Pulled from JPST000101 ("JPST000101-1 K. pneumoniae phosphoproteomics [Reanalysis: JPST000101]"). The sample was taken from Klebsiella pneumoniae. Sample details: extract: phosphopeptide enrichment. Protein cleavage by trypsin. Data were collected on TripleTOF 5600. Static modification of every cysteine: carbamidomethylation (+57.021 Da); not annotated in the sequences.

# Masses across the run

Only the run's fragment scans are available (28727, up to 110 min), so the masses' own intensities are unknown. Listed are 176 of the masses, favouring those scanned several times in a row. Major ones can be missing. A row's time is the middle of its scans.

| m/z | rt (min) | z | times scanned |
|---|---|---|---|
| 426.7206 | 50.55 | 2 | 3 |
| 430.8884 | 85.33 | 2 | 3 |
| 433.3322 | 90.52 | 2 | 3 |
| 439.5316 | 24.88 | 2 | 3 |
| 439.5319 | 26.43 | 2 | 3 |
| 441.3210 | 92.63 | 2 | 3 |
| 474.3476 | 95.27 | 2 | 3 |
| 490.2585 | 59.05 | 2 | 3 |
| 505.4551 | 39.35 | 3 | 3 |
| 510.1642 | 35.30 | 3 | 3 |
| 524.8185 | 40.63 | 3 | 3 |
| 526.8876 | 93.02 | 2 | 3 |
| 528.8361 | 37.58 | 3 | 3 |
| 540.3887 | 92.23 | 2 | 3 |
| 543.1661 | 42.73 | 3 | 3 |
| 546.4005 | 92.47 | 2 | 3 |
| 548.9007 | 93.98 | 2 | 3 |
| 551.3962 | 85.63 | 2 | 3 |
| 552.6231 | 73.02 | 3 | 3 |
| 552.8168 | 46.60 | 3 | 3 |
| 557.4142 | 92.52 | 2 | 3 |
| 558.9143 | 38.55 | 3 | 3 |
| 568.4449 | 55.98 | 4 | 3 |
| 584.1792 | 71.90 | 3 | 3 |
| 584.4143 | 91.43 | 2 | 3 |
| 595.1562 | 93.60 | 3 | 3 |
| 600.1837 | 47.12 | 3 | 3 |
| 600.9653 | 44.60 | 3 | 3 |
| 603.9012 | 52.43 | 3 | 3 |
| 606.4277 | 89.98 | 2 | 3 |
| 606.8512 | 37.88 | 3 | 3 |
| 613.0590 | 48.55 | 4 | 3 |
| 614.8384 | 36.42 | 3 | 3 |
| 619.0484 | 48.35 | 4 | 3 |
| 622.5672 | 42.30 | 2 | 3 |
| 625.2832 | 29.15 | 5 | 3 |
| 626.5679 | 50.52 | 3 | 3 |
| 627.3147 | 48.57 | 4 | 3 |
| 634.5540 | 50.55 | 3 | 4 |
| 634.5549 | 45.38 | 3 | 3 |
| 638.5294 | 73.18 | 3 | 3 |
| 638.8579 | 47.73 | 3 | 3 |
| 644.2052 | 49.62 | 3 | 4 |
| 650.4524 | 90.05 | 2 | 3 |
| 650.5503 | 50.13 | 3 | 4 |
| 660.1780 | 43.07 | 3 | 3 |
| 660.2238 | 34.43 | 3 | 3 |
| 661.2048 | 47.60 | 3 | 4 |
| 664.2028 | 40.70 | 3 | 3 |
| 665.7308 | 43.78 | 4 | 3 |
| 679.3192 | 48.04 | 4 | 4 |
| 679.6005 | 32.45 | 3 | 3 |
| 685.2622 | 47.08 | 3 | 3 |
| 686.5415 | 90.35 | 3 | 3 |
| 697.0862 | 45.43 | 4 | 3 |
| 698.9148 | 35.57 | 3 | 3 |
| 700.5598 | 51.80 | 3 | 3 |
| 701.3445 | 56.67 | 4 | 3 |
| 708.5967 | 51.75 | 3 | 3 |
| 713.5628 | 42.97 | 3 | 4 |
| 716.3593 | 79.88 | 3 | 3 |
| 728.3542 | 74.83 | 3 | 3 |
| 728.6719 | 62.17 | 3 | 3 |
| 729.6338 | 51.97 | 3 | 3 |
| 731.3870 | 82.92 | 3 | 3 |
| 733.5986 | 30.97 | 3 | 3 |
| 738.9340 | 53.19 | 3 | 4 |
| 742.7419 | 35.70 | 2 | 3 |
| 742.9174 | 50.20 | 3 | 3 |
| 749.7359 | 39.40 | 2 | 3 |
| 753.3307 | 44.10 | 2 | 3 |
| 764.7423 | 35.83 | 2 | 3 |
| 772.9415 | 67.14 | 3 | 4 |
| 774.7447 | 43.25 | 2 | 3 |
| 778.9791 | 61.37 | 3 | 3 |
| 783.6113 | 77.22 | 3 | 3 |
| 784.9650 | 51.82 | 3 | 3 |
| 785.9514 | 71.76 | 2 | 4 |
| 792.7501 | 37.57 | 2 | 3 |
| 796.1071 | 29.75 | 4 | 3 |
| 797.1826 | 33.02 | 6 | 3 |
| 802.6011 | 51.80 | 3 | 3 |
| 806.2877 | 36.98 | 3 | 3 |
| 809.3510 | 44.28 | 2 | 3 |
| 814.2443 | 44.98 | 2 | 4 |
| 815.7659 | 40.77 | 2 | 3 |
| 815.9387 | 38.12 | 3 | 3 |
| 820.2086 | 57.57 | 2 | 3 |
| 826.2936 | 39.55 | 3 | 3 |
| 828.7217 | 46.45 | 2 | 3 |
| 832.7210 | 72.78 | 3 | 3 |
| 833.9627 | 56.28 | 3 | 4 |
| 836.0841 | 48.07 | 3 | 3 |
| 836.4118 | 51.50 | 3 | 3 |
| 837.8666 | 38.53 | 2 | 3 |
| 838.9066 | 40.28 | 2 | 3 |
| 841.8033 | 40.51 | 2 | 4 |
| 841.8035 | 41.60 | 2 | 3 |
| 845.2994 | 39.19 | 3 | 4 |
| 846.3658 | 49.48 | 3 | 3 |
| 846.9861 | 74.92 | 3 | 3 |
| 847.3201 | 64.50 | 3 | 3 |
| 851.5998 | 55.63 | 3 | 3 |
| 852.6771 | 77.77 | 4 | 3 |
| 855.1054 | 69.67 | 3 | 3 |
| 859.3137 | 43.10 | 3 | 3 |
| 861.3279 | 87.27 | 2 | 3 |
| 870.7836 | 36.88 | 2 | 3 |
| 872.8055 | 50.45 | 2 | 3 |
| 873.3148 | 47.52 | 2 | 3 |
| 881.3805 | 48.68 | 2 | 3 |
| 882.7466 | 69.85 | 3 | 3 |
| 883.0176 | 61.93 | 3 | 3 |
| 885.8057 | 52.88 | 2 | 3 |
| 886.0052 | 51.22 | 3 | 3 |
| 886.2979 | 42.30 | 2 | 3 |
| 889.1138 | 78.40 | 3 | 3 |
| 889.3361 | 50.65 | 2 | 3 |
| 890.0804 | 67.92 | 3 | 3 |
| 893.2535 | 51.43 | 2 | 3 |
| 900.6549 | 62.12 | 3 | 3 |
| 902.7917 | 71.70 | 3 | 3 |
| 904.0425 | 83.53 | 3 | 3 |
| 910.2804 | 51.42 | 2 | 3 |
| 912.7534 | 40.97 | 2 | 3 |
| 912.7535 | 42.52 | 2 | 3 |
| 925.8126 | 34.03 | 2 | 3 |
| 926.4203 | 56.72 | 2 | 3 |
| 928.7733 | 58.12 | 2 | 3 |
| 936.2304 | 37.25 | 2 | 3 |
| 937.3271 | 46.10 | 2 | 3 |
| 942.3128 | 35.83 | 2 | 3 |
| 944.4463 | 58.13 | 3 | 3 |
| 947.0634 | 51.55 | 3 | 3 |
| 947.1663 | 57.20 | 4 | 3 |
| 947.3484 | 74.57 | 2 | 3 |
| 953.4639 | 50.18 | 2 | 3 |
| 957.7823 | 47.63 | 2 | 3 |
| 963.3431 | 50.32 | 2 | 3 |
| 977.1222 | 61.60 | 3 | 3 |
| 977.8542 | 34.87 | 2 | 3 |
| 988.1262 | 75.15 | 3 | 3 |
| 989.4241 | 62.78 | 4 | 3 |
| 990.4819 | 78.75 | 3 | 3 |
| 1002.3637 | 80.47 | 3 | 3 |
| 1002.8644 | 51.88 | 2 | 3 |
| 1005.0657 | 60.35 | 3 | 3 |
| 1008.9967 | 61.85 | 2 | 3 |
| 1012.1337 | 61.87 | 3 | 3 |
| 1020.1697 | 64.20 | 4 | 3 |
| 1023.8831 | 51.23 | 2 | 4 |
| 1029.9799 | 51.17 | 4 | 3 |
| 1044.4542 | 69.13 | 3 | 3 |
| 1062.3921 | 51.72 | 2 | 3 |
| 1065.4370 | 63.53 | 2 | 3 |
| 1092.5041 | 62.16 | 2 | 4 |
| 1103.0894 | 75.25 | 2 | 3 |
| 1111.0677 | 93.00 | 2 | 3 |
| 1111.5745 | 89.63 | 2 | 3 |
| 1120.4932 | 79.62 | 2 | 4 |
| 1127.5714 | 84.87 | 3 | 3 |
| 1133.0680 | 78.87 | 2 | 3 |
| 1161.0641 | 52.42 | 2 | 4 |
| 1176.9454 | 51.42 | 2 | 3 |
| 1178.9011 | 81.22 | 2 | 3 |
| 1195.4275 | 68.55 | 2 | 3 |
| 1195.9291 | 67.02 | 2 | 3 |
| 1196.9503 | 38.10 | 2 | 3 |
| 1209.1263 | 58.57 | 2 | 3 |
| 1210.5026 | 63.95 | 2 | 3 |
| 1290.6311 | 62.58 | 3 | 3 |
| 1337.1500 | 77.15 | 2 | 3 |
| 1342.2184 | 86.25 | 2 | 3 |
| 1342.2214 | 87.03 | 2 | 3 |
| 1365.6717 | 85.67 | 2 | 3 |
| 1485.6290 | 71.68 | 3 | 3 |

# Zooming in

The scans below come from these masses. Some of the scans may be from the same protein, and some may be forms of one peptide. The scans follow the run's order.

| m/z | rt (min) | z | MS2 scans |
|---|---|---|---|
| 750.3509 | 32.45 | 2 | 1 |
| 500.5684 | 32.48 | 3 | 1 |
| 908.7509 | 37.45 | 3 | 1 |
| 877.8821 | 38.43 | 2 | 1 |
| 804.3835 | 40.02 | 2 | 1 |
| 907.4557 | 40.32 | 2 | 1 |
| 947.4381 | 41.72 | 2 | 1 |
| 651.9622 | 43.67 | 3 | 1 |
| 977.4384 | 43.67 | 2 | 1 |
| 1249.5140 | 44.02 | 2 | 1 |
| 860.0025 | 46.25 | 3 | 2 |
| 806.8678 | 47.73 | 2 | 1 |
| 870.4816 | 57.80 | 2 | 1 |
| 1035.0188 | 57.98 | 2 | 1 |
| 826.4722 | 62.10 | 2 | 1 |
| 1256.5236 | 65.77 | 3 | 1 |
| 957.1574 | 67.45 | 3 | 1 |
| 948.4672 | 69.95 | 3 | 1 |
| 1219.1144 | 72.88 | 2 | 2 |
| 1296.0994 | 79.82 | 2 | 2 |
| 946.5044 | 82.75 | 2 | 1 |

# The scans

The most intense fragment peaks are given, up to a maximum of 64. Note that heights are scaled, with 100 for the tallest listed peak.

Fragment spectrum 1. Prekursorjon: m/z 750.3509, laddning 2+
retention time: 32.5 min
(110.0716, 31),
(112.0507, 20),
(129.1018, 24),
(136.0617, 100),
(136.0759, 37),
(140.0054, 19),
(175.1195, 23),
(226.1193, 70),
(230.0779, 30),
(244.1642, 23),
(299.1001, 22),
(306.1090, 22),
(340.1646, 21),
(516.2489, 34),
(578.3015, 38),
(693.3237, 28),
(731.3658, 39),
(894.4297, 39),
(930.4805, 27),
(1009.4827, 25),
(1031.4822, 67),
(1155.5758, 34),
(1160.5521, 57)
Peak identities: 175.1195 -> y1, 731.3658 -> y6, 894.4297 -> y7, 1031.4822 -> y8, 516.2489 -> y8 2+, 1160.5521 -> y9, 693.3237 -> y11 2+, 340.1646 -> b3, 226.1193 -> int PQ, 110.0716 -> imm. H, 136.0759 -> imm. Y
Plausible peptides:
1) NPQEHYNELAER | 0.99
Source protein: Phosphoglucomutase (pgm, A0A332H176)

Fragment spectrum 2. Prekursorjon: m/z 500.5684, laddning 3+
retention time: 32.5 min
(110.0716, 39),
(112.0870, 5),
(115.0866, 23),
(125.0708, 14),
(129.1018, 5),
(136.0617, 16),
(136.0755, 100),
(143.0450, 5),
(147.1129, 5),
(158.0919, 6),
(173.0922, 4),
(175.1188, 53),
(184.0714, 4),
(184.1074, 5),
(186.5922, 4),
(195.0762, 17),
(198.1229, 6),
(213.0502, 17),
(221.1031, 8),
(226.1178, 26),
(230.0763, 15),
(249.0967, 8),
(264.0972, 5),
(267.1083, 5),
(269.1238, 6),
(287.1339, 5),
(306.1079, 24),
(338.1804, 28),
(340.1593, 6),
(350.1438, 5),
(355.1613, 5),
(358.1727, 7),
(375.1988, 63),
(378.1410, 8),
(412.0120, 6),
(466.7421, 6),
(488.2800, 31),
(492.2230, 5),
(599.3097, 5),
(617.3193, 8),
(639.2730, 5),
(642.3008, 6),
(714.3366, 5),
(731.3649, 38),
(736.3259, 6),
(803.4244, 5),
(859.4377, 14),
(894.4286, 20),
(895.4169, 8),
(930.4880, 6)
The same neutral mass as scan 1, at another charge and at about the same time. The peaks in common include scan 1's b3, y1, y6 and y7.
Peak identities: 175.1188 -> y1, 375.1988 -> y3, 488.2800 -> y4, 617.3193 -> y5, 731.3649 -> y6, 894.4286 -> y7, 340.1593 -> b3, 158.0919 -> y1-NH3, 287.1339 -> y2-NH3, 358.1727 -> y3-NH3, 599.3097 -> y5-H2O, 714.3366 -> y6-NH3, 195.0762 -> b2-NH3, 184.1074 -> a2, 198.1229 -> int PQ-CO, 226.1178 -> int PQ, 249.0967 -> int EH-H2O, 267.1083 -> int EH, 355.1613 -> int PQE, 110.0716 -> imm. H, 112.0870 -> imm. R-NH3, 136.0755 -> imm. Y
Plausible peptides:
1) NPQEHYNELAER | 0.99
Source protein: Phosphoglucomutase (pgm, A0A332H176)

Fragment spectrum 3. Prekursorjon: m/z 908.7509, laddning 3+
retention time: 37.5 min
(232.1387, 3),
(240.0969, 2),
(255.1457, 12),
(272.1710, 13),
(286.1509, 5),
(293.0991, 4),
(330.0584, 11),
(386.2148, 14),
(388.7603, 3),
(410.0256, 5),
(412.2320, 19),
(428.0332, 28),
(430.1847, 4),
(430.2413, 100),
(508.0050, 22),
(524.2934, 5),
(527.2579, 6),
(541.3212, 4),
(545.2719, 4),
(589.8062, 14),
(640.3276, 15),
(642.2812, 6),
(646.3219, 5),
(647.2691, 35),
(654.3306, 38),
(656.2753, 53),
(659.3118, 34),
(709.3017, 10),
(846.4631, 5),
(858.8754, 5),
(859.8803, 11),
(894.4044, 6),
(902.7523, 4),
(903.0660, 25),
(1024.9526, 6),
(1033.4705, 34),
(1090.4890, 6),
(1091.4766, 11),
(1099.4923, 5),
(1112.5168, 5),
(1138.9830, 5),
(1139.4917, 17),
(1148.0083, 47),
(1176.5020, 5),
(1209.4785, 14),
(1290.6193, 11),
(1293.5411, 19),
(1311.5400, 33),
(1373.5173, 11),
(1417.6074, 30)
Peak identities: 272.1710 -> y2, 430.2413 -> y4, 545.2719 -> y5, 659.3118 -> y6, 1176.5020 -> y11, 1417.6074 -> y14, 709.3017 -> y14 2+, 286.1509 -> b2, 541.3212 -> b4, 589.8062 -> b10 2+, 654.3306 -> b11 2+, 1033.4705 -> b19 2+, 1090.4890 -> b20 2+, 1148.0083 -> b21 2+, 255.1457 -> y2-NH3, 412.2320 -> y4-H2O, 527.2579 -> y5-H2O, 642.2812 -> y6-NH3, 524.2934 -> b4-NH3, 846.4631 -> b8-NH3, 1290.6193 -> b11-NH3, 1024.9526 -> b19-NH3 2+, 1139.4917 -> b21-NH3 2+, 902.7523 -> parent-H2O 3+, 903.0660 -> parent-NH3 3+
Plausible peptides:
1) REVRPPAGWEEPGSSNNSDNN[Deamidated]GTPR | 0.90
Source protein: ATP-dependent zinc metalloprotease FtsH (hflB, A0A377XIQ7)

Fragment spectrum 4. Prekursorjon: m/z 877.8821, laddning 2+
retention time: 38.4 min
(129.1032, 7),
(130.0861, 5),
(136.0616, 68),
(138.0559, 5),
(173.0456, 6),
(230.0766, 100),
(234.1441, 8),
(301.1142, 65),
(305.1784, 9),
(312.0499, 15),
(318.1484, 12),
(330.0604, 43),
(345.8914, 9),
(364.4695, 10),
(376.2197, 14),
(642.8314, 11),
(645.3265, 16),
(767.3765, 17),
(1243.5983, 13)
Peak identities: 234.1441 -> y2, 305.1784 -> y3, 376.2197 -> y4, 230.0766 -> b2, 301.1142 -> b3, 129.1032 -> y1-H2O, 130.0861 -> y1-NH3, 645.3265 -> y7-H3PO4, 1243.5983 -> y13-H3PO4
Plausible peptides:
1) DNAIGDANQLS[Phospho]AEAASK | 0.90
Source protein: Putative cell envelope integrity inner membrane protein TolA (NCTC9140_04532, A0A377TVA2)

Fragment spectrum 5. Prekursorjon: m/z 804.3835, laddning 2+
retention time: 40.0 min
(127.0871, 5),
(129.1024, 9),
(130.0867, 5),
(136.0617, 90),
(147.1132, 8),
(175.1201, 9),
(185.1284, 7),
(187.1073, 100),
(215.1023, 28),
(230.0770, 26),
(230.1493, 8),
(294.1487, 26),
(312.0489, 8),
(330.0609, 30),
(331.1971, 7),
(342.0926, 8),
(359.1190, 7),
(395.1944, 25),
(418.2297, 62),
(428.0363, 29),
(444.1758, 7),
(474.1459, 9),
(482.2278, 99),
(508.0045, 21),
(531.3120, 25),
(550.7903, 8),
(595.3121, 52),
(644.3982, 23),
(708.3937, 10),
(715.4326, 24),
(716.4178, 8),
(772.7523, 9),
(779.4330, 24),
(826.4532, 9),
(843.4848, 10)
Peak identities: 147.1132 -> y1, 294.1487 -> y2, 395.1944 -> y3, 482.2278 -> y4, 595.3121 -> y5, 708.3937 -> y6, 779.4330 -> y7, 215.1023 -> b2, 444.1758 -> b4, 129.1024 -> y1-H2O, 130.0867 -> y1-NH3, 230.1493 -> y2-CH4SO, 331.1971 -> y3-CH4SO, 418.2297 -> y4-CH4SO, 531.3120 -> y5-CH4SO, 644.3982 -> y6-CH4SO, 715.4326 -> y7-CH4SO, 187.1073 -> a2, 185.1284 -> int AL, 230.0770 -> int ND, 359.1190 -> int NDE
Plausible peptides:
1) DVNDEQQALISTM[Oxidation]K | 0.99
Source protein: Xaa-Pro dipeptidase (pepQ, A0A377WV36)

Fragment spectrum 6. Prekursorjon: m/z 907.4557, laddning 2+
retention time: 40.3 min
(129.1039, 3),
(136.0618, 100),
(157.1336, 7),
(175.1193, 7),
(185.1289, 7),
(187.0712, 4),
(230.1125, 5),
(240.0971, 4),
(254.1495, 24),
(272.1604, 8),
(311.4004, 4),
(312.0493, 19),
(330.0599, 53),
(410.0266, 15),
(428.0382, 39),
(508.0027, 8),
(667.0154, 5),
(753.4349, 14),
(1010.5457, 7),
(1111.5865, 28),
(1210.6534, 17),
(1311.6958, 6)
Peak identities: 175.1193 -> y1, 753.4349 -> y7, 1010.5457 -> y9, 1111.5865 -> y10, 1210.6534 -> y11, 1311.6958 -> y12
Plausible peptides:
1) SGEQTTVTQESVAAHLR | 0.90
Source protein: Histidine--tRNA ligase (hisS, A0A060VJ38)

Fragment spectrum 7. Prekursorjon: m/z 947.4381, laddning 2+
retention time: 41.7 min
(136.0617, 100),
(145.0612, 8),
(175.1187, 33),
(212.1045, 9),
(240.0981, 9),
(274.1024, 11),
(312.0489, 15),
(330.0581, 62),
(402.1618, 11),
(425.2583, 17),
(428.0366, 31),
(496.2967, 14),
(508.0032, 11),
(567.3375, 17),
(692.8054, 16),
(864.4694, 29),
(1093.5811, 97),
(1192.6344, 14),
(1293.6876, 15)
Peak identities: 175.1187 -> y1, 425.2583 -> y3, 496.2967 -> y4, 567.3375 -> y5, 145.0612 -> b2, 274.1024 -> b3, 402.1618 -> b4, 864.4694 -> y8-H3PO4, 1093.5811 -> y10-H3PO4, 1192.6344 -> y11-H3PO4, 1293.6876 -> y12-H3PO4
Plausible peptides:
1) SGEQTTVTQES[Phospho]VAAHLR | 0.90
2) SGEQTTVT[Phospho]QESVAAHLR | 0.10
The doubt is over which residue is modified.
Source protein: Histidine--tRNA ligase (hisS, A0A060VJ38)

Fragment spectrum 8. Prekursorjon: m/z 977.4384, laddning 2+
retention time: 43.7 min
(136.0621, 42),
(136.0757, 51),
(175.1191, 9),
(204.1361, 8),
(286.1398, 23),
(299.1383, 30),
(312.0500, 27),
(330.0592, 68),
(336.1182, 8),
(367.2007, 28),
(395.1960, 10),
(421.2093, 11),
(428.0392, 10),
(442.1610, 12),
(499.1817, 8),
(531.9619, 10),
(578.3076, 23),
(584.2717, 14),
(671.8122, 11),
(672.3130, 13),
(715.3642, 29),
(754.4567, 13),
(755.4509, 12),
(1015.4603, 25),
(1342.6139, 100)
Peak identities: 175.1191 -> y1, 578.3076 -> y5, 715.3642 -> y6, 1342.6139 -> y12, 671.8122 -> y12 2+, 442.1610 -> b3, 499.1817 -> b4, 299.1383 -> a2, 286.1398 -> int DGL, 336.1182 -> int YDG, 136.0757 -> imm. Y, 672.3130 -> y12 2+ 13C
Plausible peptides:
1) YYDGLPTEGNEHGQAFR | 0.90
Source protein: Fumarate hydratase class I (fumA, A0AAX2NGI9)

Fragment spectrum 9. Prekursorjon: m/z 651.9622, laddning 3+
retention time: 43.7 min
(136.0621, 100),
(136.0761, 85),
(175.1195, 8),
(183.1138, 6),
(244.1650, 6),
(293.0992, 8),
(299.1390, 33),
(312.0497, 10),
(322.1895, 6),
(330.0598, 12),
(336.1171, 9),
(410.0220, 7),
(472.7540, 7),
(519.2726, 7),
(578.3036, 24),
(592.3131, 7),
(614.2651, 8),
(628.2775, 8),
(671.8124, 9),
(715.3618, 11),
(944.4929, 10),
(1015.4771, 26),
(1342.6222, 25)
Same neutral mass as scan 8, in a different charge state and at about the same time. Recurring here: that scan's y1, y5, y6, y12 and y12 2+.
Peak identities: 175.1195 -> y1, 322.1895 -> y2, 578.3036 -> y5, 715.3618 -> y6, 1015.4771 -> y9, 1342.6222 -> y12, 671.8124 -> y12 2+, 299.1390 -> a2, 136.0761 -> imm. Y
Plausible peptides:
1) YYDGLPTEGNEHGQAFR | 0.90
Source protein: Fumarate hydratase class I (fumA, A0AAX2NGI9)

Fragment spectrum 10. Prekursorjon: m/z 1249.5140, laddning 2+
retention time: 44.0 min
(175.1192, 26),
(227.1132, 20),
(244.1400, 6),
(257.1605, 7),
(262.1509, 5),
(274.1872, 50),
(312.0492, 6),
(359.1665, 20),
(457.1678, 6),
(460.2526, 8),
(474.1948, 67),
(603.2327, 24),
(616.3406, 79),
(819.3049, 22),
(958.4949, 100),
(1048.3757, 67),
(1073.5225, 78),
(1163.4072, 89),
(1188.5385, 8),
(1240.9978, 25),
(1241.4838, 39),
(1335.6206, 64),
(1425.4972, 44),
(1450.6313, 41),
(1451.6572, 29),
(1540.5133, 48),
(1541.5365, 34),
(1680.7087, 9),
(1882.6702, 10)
Peak identities: 175.1192 -> y1, 274.1872 -> y2, 460.2526 -> y4, 616.3406 -> y6, 958.4949 -> y9, 1073.5225 -> y10, 1188.5385 -> y11, 1335.6206 -> y12, 1450.6313 -> y13, 244.1400 -> b2, 359.1665 -> b3, 474.1948 -> b4, 603.2327 -> b5, 819.3049 -> b7, 1048.3757 -> b9, 1163.4072 -> b10, 1425.4972 -> b12, 1540.5133 -> b13, 1882.6702 -> b16, 257.1605 -> y2-NH3, 227.1132 -> b2-NH3, 457.1678 -> b4-NH3, 1240.9978 -> parent-NH3 2+
Plausible peptides:
1) SRDDESENDDFDDNVEGVGEVR | 0.99
Source protein: Cell division protein ZipA (zipA, A6TC48)

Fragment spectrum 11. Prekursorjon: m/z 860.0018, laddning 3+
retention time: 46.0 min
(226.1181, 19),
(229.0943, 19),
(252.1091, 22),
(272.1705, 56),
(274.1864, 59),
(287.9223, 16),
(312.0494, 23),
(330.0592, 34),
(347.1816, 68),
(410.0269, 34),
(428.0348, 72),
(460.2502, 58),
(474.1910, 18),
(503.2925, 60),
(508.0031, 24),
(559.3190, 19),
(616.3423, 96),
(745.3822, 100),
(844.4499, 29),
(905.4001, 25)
Relative to scan 10, this peptide measures about 79.97 Da heavier. The peaks in common include that scan's b4, y2, y4 and y6.
Peak identities: 274.1864 -> y2, 460.2502 -> y4, 559.3190 -> y5, 616.3423 -> y6, 745.3822 -> y7, 844.4499 -> y8, 474.1910 -> b4
Plausible peptides:
1) SRDDES[Phospho]ENDDFDDNVEGVGEVR | 0.75
2) S[Phospho]RDDESENDDFDDNVEGVGEVR | 0.15
The doubt is over which residue is modified.
Source protein: Cell division protein ZipA (zipA, A6TC48)

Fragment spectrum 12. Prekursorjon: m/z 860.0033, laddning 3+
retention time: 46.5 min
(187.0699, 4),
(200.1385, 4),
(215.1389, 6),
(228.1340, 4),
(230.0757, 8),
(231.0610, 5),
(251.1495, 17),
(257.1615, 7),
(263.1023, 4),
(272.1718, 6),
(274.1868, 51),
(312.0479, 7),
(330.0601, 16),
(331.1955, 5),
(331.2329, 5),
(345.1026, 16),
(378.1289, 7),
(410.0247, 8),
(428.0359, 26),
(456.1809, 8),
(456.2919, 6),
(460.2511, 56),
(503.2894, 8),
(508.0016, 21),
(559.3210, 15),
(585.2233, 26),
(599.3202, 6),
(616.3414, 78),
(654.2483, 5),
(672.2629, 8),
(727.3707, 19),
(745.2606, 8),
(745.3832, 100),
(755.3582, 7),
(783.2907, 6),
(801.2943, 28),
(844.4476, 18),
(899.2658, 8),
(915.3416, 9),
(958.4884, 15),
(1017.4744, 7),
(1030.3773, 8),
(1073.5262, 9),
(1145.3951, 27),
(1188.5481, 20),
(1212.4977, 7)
Compared with scan 10, the neutral mass is about 79.97 Da heavier. The peaks in common include scan 10's y2, y4, y6, y9, y10 and y11. Moved by the same mass: that scan's b7 to 899.2658.
Peak identities: 274.1868 -> y2, 460.2511 -> y4, 559.3210 -> y5, 616.3414 -> y6, 745.3832 -> y7, 844.4476 -> y8, 958.4884 -> y9, 1073.5262 -> y10, 1188.5481 -> y11, 899.2658 -> b7, 257.1615 -> y2-NH3, 599.3202 -> y6-NH3, 727.3707 -> y7-H2O, 456.1809 -> b4-H3PO4, 585.2233 -> b5-H3PO4, 672.2629 -> b6-H3PO4, 801.2943 -> b7-H3PO4, 915.3416 -> b8-H3PO4, 1030.3773 -> b9-H3PO4, 1145.3951 -> b10-H3PO4, 187.0699 -> int EG, 230.0757 -> int ND, 231.0610 -> int DD, 263.1023 -> int DF, 345.1026 -> int NDD, 378.1289 -> int DDF
Plausible peptides:
1) S[Phospho]RDDESENDDFDDNVEGVGEVR | 0.95
Source protein: Cell division protein ZipA (zipA, A6TC48)

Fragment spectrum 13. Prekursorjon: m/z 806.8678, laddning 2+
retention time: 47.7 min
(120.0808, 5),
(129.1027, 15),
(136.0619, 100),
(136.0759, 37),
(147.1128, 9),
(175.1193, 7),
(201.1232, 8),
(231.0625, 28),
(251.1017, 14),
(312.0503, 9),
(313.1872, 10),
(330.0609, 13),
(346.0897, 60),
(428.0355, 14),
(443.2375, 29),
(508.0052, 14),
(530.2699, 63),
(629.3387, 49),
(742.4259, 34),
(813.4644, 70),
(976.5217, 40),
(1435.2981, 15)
Peak identities: 175.1193 -> y1, 443.2375 -> y4, 530.2699 -> y5, 629.3387 -> y6, 742.4259 -> y7, 813.4644 -> y8, 976.5217 -> y9, 231.0625 -> b2, 346.0897 -> b3, 136.0759 -> imm. Y
Plausible peptides:
1) DDDYQYALVSGPNR | 0.99
Source protein: Outer membrane lipoprotein Blc (blc_2, A0A377XJJ6)

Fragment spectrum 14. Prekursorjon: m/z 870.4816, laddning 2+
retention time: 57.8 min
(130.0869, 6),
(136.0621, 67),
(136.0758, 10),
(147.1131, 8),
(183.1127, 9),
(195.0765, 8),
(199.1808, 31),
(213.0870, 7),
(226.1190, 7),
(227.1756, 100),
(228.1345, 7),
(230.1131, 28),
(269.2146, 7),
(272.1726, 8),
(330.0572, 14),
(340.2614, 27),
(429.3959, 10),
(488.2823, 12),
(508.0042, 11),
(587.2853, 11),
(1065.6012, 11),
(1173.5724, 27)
Peak identities: 147.1131 -> y1, 488.2823 -> y5, 1173.5724 -> y12, 587.2853 -> y12 2+, 227.1756 -> b2, 340.2614 -> b3, 130.0869 -> y1-NH3, 199.1808 -> a2, 228.1345 -> int IN
Plausible peptides:
1) LLLINPTDSDAVGNAVK | 0.90
Source protein: Ribose import binding protein RbsB (rbsB, A0AAW9V2H1)

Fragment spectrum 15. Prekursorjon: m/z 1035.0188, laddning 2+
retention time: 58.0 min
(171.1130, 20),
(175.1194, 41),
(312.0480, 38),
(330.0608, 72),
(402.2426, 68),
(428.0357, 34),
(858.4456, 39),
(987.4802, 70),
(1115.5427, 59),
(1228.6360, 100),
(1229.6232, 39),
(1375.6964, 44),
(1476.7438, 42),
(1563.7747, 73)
Peak identities: 175.1194 -> y1, 402.2426 -> y3, 858.4456 -> y7, 987.4802 -> y8, 1115.5427 -> y9, 1228.6360 -> y10, 1375.6964 -> y11, 1476.7438 -> y12, 1563.7747 -> y13
Plausible peptides:
1) KVDYSTFLQEVNQDQVR | 0.99
Source protein: ATP-dependent zinc metalloprotease FtsH (hflB, A0A377XIQ7)

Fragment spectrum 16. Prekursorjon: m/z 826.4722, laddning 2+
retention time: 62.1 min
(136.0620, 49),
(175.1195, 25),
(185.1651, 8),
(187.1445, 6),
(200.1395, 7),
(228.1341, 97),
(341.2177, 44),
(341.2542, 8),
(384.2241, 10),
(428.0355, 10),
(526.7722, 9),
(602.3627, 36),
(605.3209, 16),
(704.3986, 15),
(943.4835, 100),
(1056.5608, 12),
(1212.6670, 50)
Peak identities: 175.1195 -> y1, 602.3627 -> y5, 943.4835 -> y8, 1056.5608 -> y9, 1212.6670 -> y11, 228.1341 -> b2, 341.2177 -> b3, 704.3986 -> y13-NH3 2+, 200.1395 -> a2, 384.2241 -> int NLVG
Plausible peptides:
1) INLVGVIPEDQSVLR | 0.99
Source protein: Cell division topological specificity factor (minE, A0A377TVC1)

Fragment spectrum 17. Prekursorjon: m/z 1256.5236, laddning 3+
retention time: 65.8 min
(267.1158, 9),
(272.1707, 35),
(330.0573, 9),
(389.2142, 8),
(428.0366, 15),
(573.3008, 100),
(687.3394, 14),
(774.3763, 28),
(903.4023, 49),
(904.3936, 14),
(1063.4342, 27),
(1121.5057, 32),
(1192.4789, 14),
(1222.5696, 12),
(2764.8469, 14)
Peak identities: 389.2142 -> y3, 573.3008 -> y5, 687.3394 -> y6, 774.3763 -> y7, 1063.4342 -> y9, 1192.4789 -> y10, 903.4023 -> b8, 1121.5057 -> b10, 1222.5696 -> b11
Plausible peptides:
1) RVDTCAAEFATDTAYMYSTYEEECESNPSVDR | 0.90
Source protein: Carbamoyl phosphate synthase large chain (carB, A0A2X3ILX7)

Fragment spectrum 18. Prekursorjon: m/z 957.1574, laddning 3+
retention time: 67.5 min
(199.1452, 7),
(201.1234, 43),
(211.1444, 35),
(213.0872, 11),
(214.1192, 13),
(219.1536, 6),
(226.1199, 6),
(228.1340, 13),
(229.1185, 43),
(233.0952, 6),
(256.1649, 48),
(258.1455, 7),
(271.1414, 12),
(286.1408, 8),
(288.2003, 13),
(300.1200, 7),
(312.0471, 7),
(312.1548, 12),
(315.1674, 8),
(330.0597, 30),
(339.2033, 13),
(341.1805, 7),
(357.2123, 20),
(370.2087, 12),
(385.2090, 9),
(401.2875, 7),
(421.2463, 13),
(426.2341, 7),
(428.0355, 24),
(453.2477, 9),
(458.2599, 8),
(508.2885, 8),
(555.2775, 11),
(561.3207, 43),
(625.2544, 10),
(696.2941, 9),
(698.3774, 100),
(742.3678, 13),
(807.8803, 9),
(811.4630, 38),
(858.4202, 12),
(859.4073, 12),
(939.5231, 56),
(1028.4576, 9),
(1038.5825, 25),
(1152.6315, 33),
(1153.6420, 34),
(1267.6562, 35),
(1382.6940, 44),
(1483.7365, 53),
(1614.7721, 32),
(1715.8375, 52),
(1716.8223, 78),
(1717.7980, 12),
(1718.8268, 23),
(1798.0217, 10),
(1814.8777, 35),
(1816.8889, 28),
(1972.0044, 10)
Peak identities: 288.2003 -> y2, 401.2875 -> y3, 561.3207 -> y4, 698.3774 -> y5, 811.4630 -> y6, 939.5231 -> y7, 1038.5825 -> y8, 1152.6315 -> y9, 1267.6562 -> y10, 1382.6940 -> y11, 1483.7365 -> y12, 742.3678 -> y12 2+, 1614.7721 -> y13, 807.8803 -> y13 2+, 1715.8375 -> y14, 858.4202 -> y14 2+, 1814.8777 -> y15, 256.1649 -> b3, 385.2090 -> b4, 1717.7980 -> b17, 341.1805 -> y5-NH3 2+, 555.2775 -> b6-H2O, 357.2123 -> a4, 199.1452 -> int VV, 201.1234 -> int SL, 214.1192 -> int NV, 228.1340 -> int LN, 229.1185 -> int VE, 233.0952 -> int TM, 271.1414 -> int NVG, 315.1674 -> int SLN, 370.2087 -> int NVGV, 1153.6420 -> y9 13C
Plausible peptides:
1) GVVETSLNVGVVTMTDDNVQIHCLIR | 0.99
Source protein: Cytosol non-specific dipeptidase (DM078_24590, A0AB73VWP7)

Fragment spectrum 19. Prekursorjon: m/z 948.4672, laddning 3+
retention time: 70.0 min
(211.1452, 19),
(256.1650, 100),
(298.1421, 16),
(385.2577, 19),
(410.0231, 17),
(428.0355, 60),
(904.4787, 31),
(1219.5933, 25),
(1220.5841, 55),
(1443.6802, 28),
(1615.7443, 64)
Peak identities: 385.2577 -> y3, 904.4787 -> y7, 1219.5933 -> y10, 1443.6802 -> y12, 1615.7443 -> y14, 256.1650 -> b3, 211.1452 -> int PL
Plausible peptides:
1) AALAWAESVTDIATSHAEDEVYQPLR | 0.60
Source protein: Carboxymuconolactone decarboxylase family protein (EAO28_21470, A0A3P2EI13), if the peptide is right

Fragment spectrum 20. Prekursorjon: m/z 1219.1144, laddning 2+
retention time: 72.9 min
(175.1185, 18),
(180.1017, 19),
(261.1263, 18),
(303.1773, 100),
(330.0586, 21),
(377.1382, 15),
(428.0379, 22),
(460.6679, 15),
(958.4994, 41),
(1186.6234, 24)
Peak identities: 175.1185 -> y1, 303.1773 -> y2, 958.4994 -> y9, 261.1263 -> b2
Plausible peptides:
1) LM[Oxidation]LQSAQYIADEVGGVVLDDQR as its M+1 isotope | 0.60
Source protein: Cell division protein ZipA (zipA, A6TC48), if the peptide is right

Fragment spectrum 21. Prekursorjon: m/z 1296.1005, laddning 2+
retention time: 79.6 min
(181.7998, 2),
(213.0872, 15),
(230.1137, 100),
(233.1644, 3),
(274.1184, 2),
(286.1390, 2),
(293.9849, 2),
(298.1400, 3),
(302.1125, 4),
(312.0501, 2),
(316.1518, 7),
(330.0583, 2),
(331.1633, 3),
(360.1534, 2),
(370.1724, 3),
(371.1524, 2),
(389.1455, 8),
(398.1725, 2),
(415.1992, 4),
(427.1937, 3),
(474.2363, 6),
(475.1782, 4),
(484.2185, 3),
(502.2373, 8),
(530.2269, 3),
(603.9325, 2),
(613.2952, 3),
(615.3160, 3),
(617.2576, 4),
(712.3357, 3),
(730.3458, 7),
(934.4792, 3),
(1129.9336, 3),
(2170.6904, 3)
Peak identities: nothing assigned
Plausible peptides: not identified

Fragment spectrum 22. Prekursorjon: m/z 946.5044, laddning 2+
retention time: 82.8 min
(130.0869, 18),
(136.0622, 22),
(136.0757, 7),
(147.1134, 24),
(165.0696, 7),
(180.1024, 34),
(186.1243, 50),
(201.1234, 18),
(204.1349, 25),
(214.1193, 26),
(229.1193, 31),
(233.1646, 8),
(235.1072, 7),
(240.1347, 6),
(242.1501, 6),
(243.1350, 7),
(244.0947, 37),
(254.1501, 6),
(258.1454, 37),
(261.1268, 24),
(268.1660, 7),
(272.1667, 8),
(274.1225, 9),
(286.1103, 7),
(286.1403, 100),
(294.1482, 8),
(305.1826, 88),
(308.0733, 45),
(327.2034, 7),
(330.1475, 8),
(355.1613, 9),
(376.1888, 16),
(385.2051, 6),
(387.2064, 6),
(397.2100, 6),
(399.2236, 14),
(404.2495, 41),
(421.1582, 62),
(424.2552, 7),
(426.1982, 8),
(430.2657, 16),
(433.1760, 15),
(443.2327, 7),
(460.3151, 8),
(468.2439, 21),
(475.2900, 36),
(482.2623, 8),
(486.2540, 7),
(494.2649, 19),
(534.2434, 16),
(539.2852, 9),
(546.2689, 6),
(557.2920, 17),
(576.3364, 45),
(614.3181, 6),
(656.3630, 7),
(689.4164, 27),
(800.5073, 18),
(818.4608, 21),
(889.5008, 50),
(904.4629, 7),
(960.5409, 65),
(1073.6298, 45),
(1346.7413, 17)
Peak identities: 147.1134 -> y1, 204.1349 -> y2, 305.1826 -> y3, 404.2495 -> y4, 475.2900 -> y5, 576.3364 -> y6, 689.4164 -> y7, 818.4608 -> y8, 889.5008 -> y9, 960.5409 -> y10, 1073.6298 -> y11, 1346.7413 -> y13, 286.1403 -> b3, 399.2236 -> b4, 546.2689 -> b5, 130.0869 -> y1-NH3, 186.1243 -> y2-H2O, 482.2623 -> b5-CH4SO, 258.1454 -> a3, 201.1234 -> int VT, 243.1350 -> int EI, 261.1268 -> int IM[Oxidation], 274.1225 -> int CL, 308.0733 -> int M[Oxidation]C, 387.2064 -> int CLL, 421.1582 -> int IM[Oxidation]C, 534.2434 -> int IIM[Oxidation]C
Plausible peptides:
1) DGIIM[Oxidation]CLLAAEITAVTGK | 0.90
Source protein: Phosphoglucomutase (pgm, A0A332H176)

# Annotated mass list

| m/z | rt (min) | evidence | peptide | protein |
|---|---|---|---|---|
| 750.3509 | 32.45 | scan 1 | NPQEHYNELAER | pgm |
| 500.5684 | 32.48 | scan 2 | NPQEHYNELAER | pgm |
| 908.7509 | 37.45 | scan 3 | REVRPPAGWEEPGSSNNSDNN[Deamidated]GTPR | hflB |
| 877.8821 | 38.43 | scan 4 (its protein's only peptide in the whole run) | DNAIGDANQLS[Phospho]AEAASK | Putative cell envelope integrity inner membrane protein TolA (A0A377TVA2) (rests on one peptide) |
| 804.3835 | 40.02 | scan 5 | DVNDEQQALISTM[Oxidation]K | pepQ |
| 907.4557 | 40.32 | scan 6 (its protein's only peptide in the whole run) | SGEQTTVTQESVAAHLR | hisS (rests on one peptide) |
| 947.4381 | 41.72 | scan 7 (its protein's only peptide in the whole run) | SGEQTTVTQES[Phospho]VAAHLR (site uncertain) | hisS (rests on one peptide) |
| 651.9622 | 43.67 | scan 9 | YYDGLPTEGNEHGQAFR | fumA |
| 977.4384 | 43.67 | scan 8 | YYDGLPTEGNEHGQAFR | fumA |
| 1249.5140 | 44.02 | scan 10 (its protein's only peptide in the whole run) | SRDDESENDDFDDNVEGVGEVR | zipA (rests on one peptide) |
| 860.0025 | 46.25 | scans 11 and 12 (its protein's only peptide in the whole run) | S[Phospho]RDDESENDDFDDNVEGVGEVR | zipA (rests on one peptide) |
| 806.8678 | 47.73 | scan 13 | DDDYQYALVSGPNR | Outer membrane lipoprotein Blc (A0A377XJJ6) |
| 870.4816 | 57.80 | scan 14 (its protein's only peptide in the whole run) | LLLINPTDSDAVGNAVK | rbsB (rests on one peptide) |
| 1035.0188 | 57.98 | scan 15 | KVDYSTFLQEVNQDQVR | hflB |
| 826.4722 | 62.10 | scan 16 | INLVGVIPEDQSVLR | minE |
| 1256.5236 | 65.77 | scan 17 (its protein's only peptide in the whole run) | RVDTCAAEFATDTAYMYSTYEEECESNPSVDR | carB (rests on one peptide) |
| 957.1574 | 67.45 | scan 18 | GVVETSLNVGVVTMTDDNVQIHCLIR | Cytosol non-specific dipeptidase (A0AB73VWP7) |
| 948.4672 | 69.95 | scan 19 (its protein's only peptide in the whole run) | AALAWAESVTDIATSHAEDEVYQPLR (uncertain) | Carboxymuconolactone decarboxylase family protein (A0A3P2EI13), if the peptide is right (rests on one peptide) |
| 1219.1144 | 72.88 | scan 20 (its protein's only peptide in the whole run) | LM[Oxidation]LQSAQYIADEVGGVVLDDQR as its M+1 isotope (uncertain) | zipA, if the peptide is right (rests on one peptide) |
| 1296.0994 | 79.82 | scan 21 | unknown | - |
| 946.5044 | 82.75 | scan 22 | DGIIM[Oxidation]CLLAAEITAVTGK | pgm |

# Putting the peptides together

- Scans 1, 2 and 22: 2 peptides of Phosphoglucomutase (pgm, A0A332H176). These scans cover residues 410-439 of its 546 residues.
- Scans 3 and 15: 2 peptides of ATP-dependent zinc metalloprotease FtsH (hflB, A0A377XIQ7). These scans cover residues 34-50 and 599-623 of its 647 residues.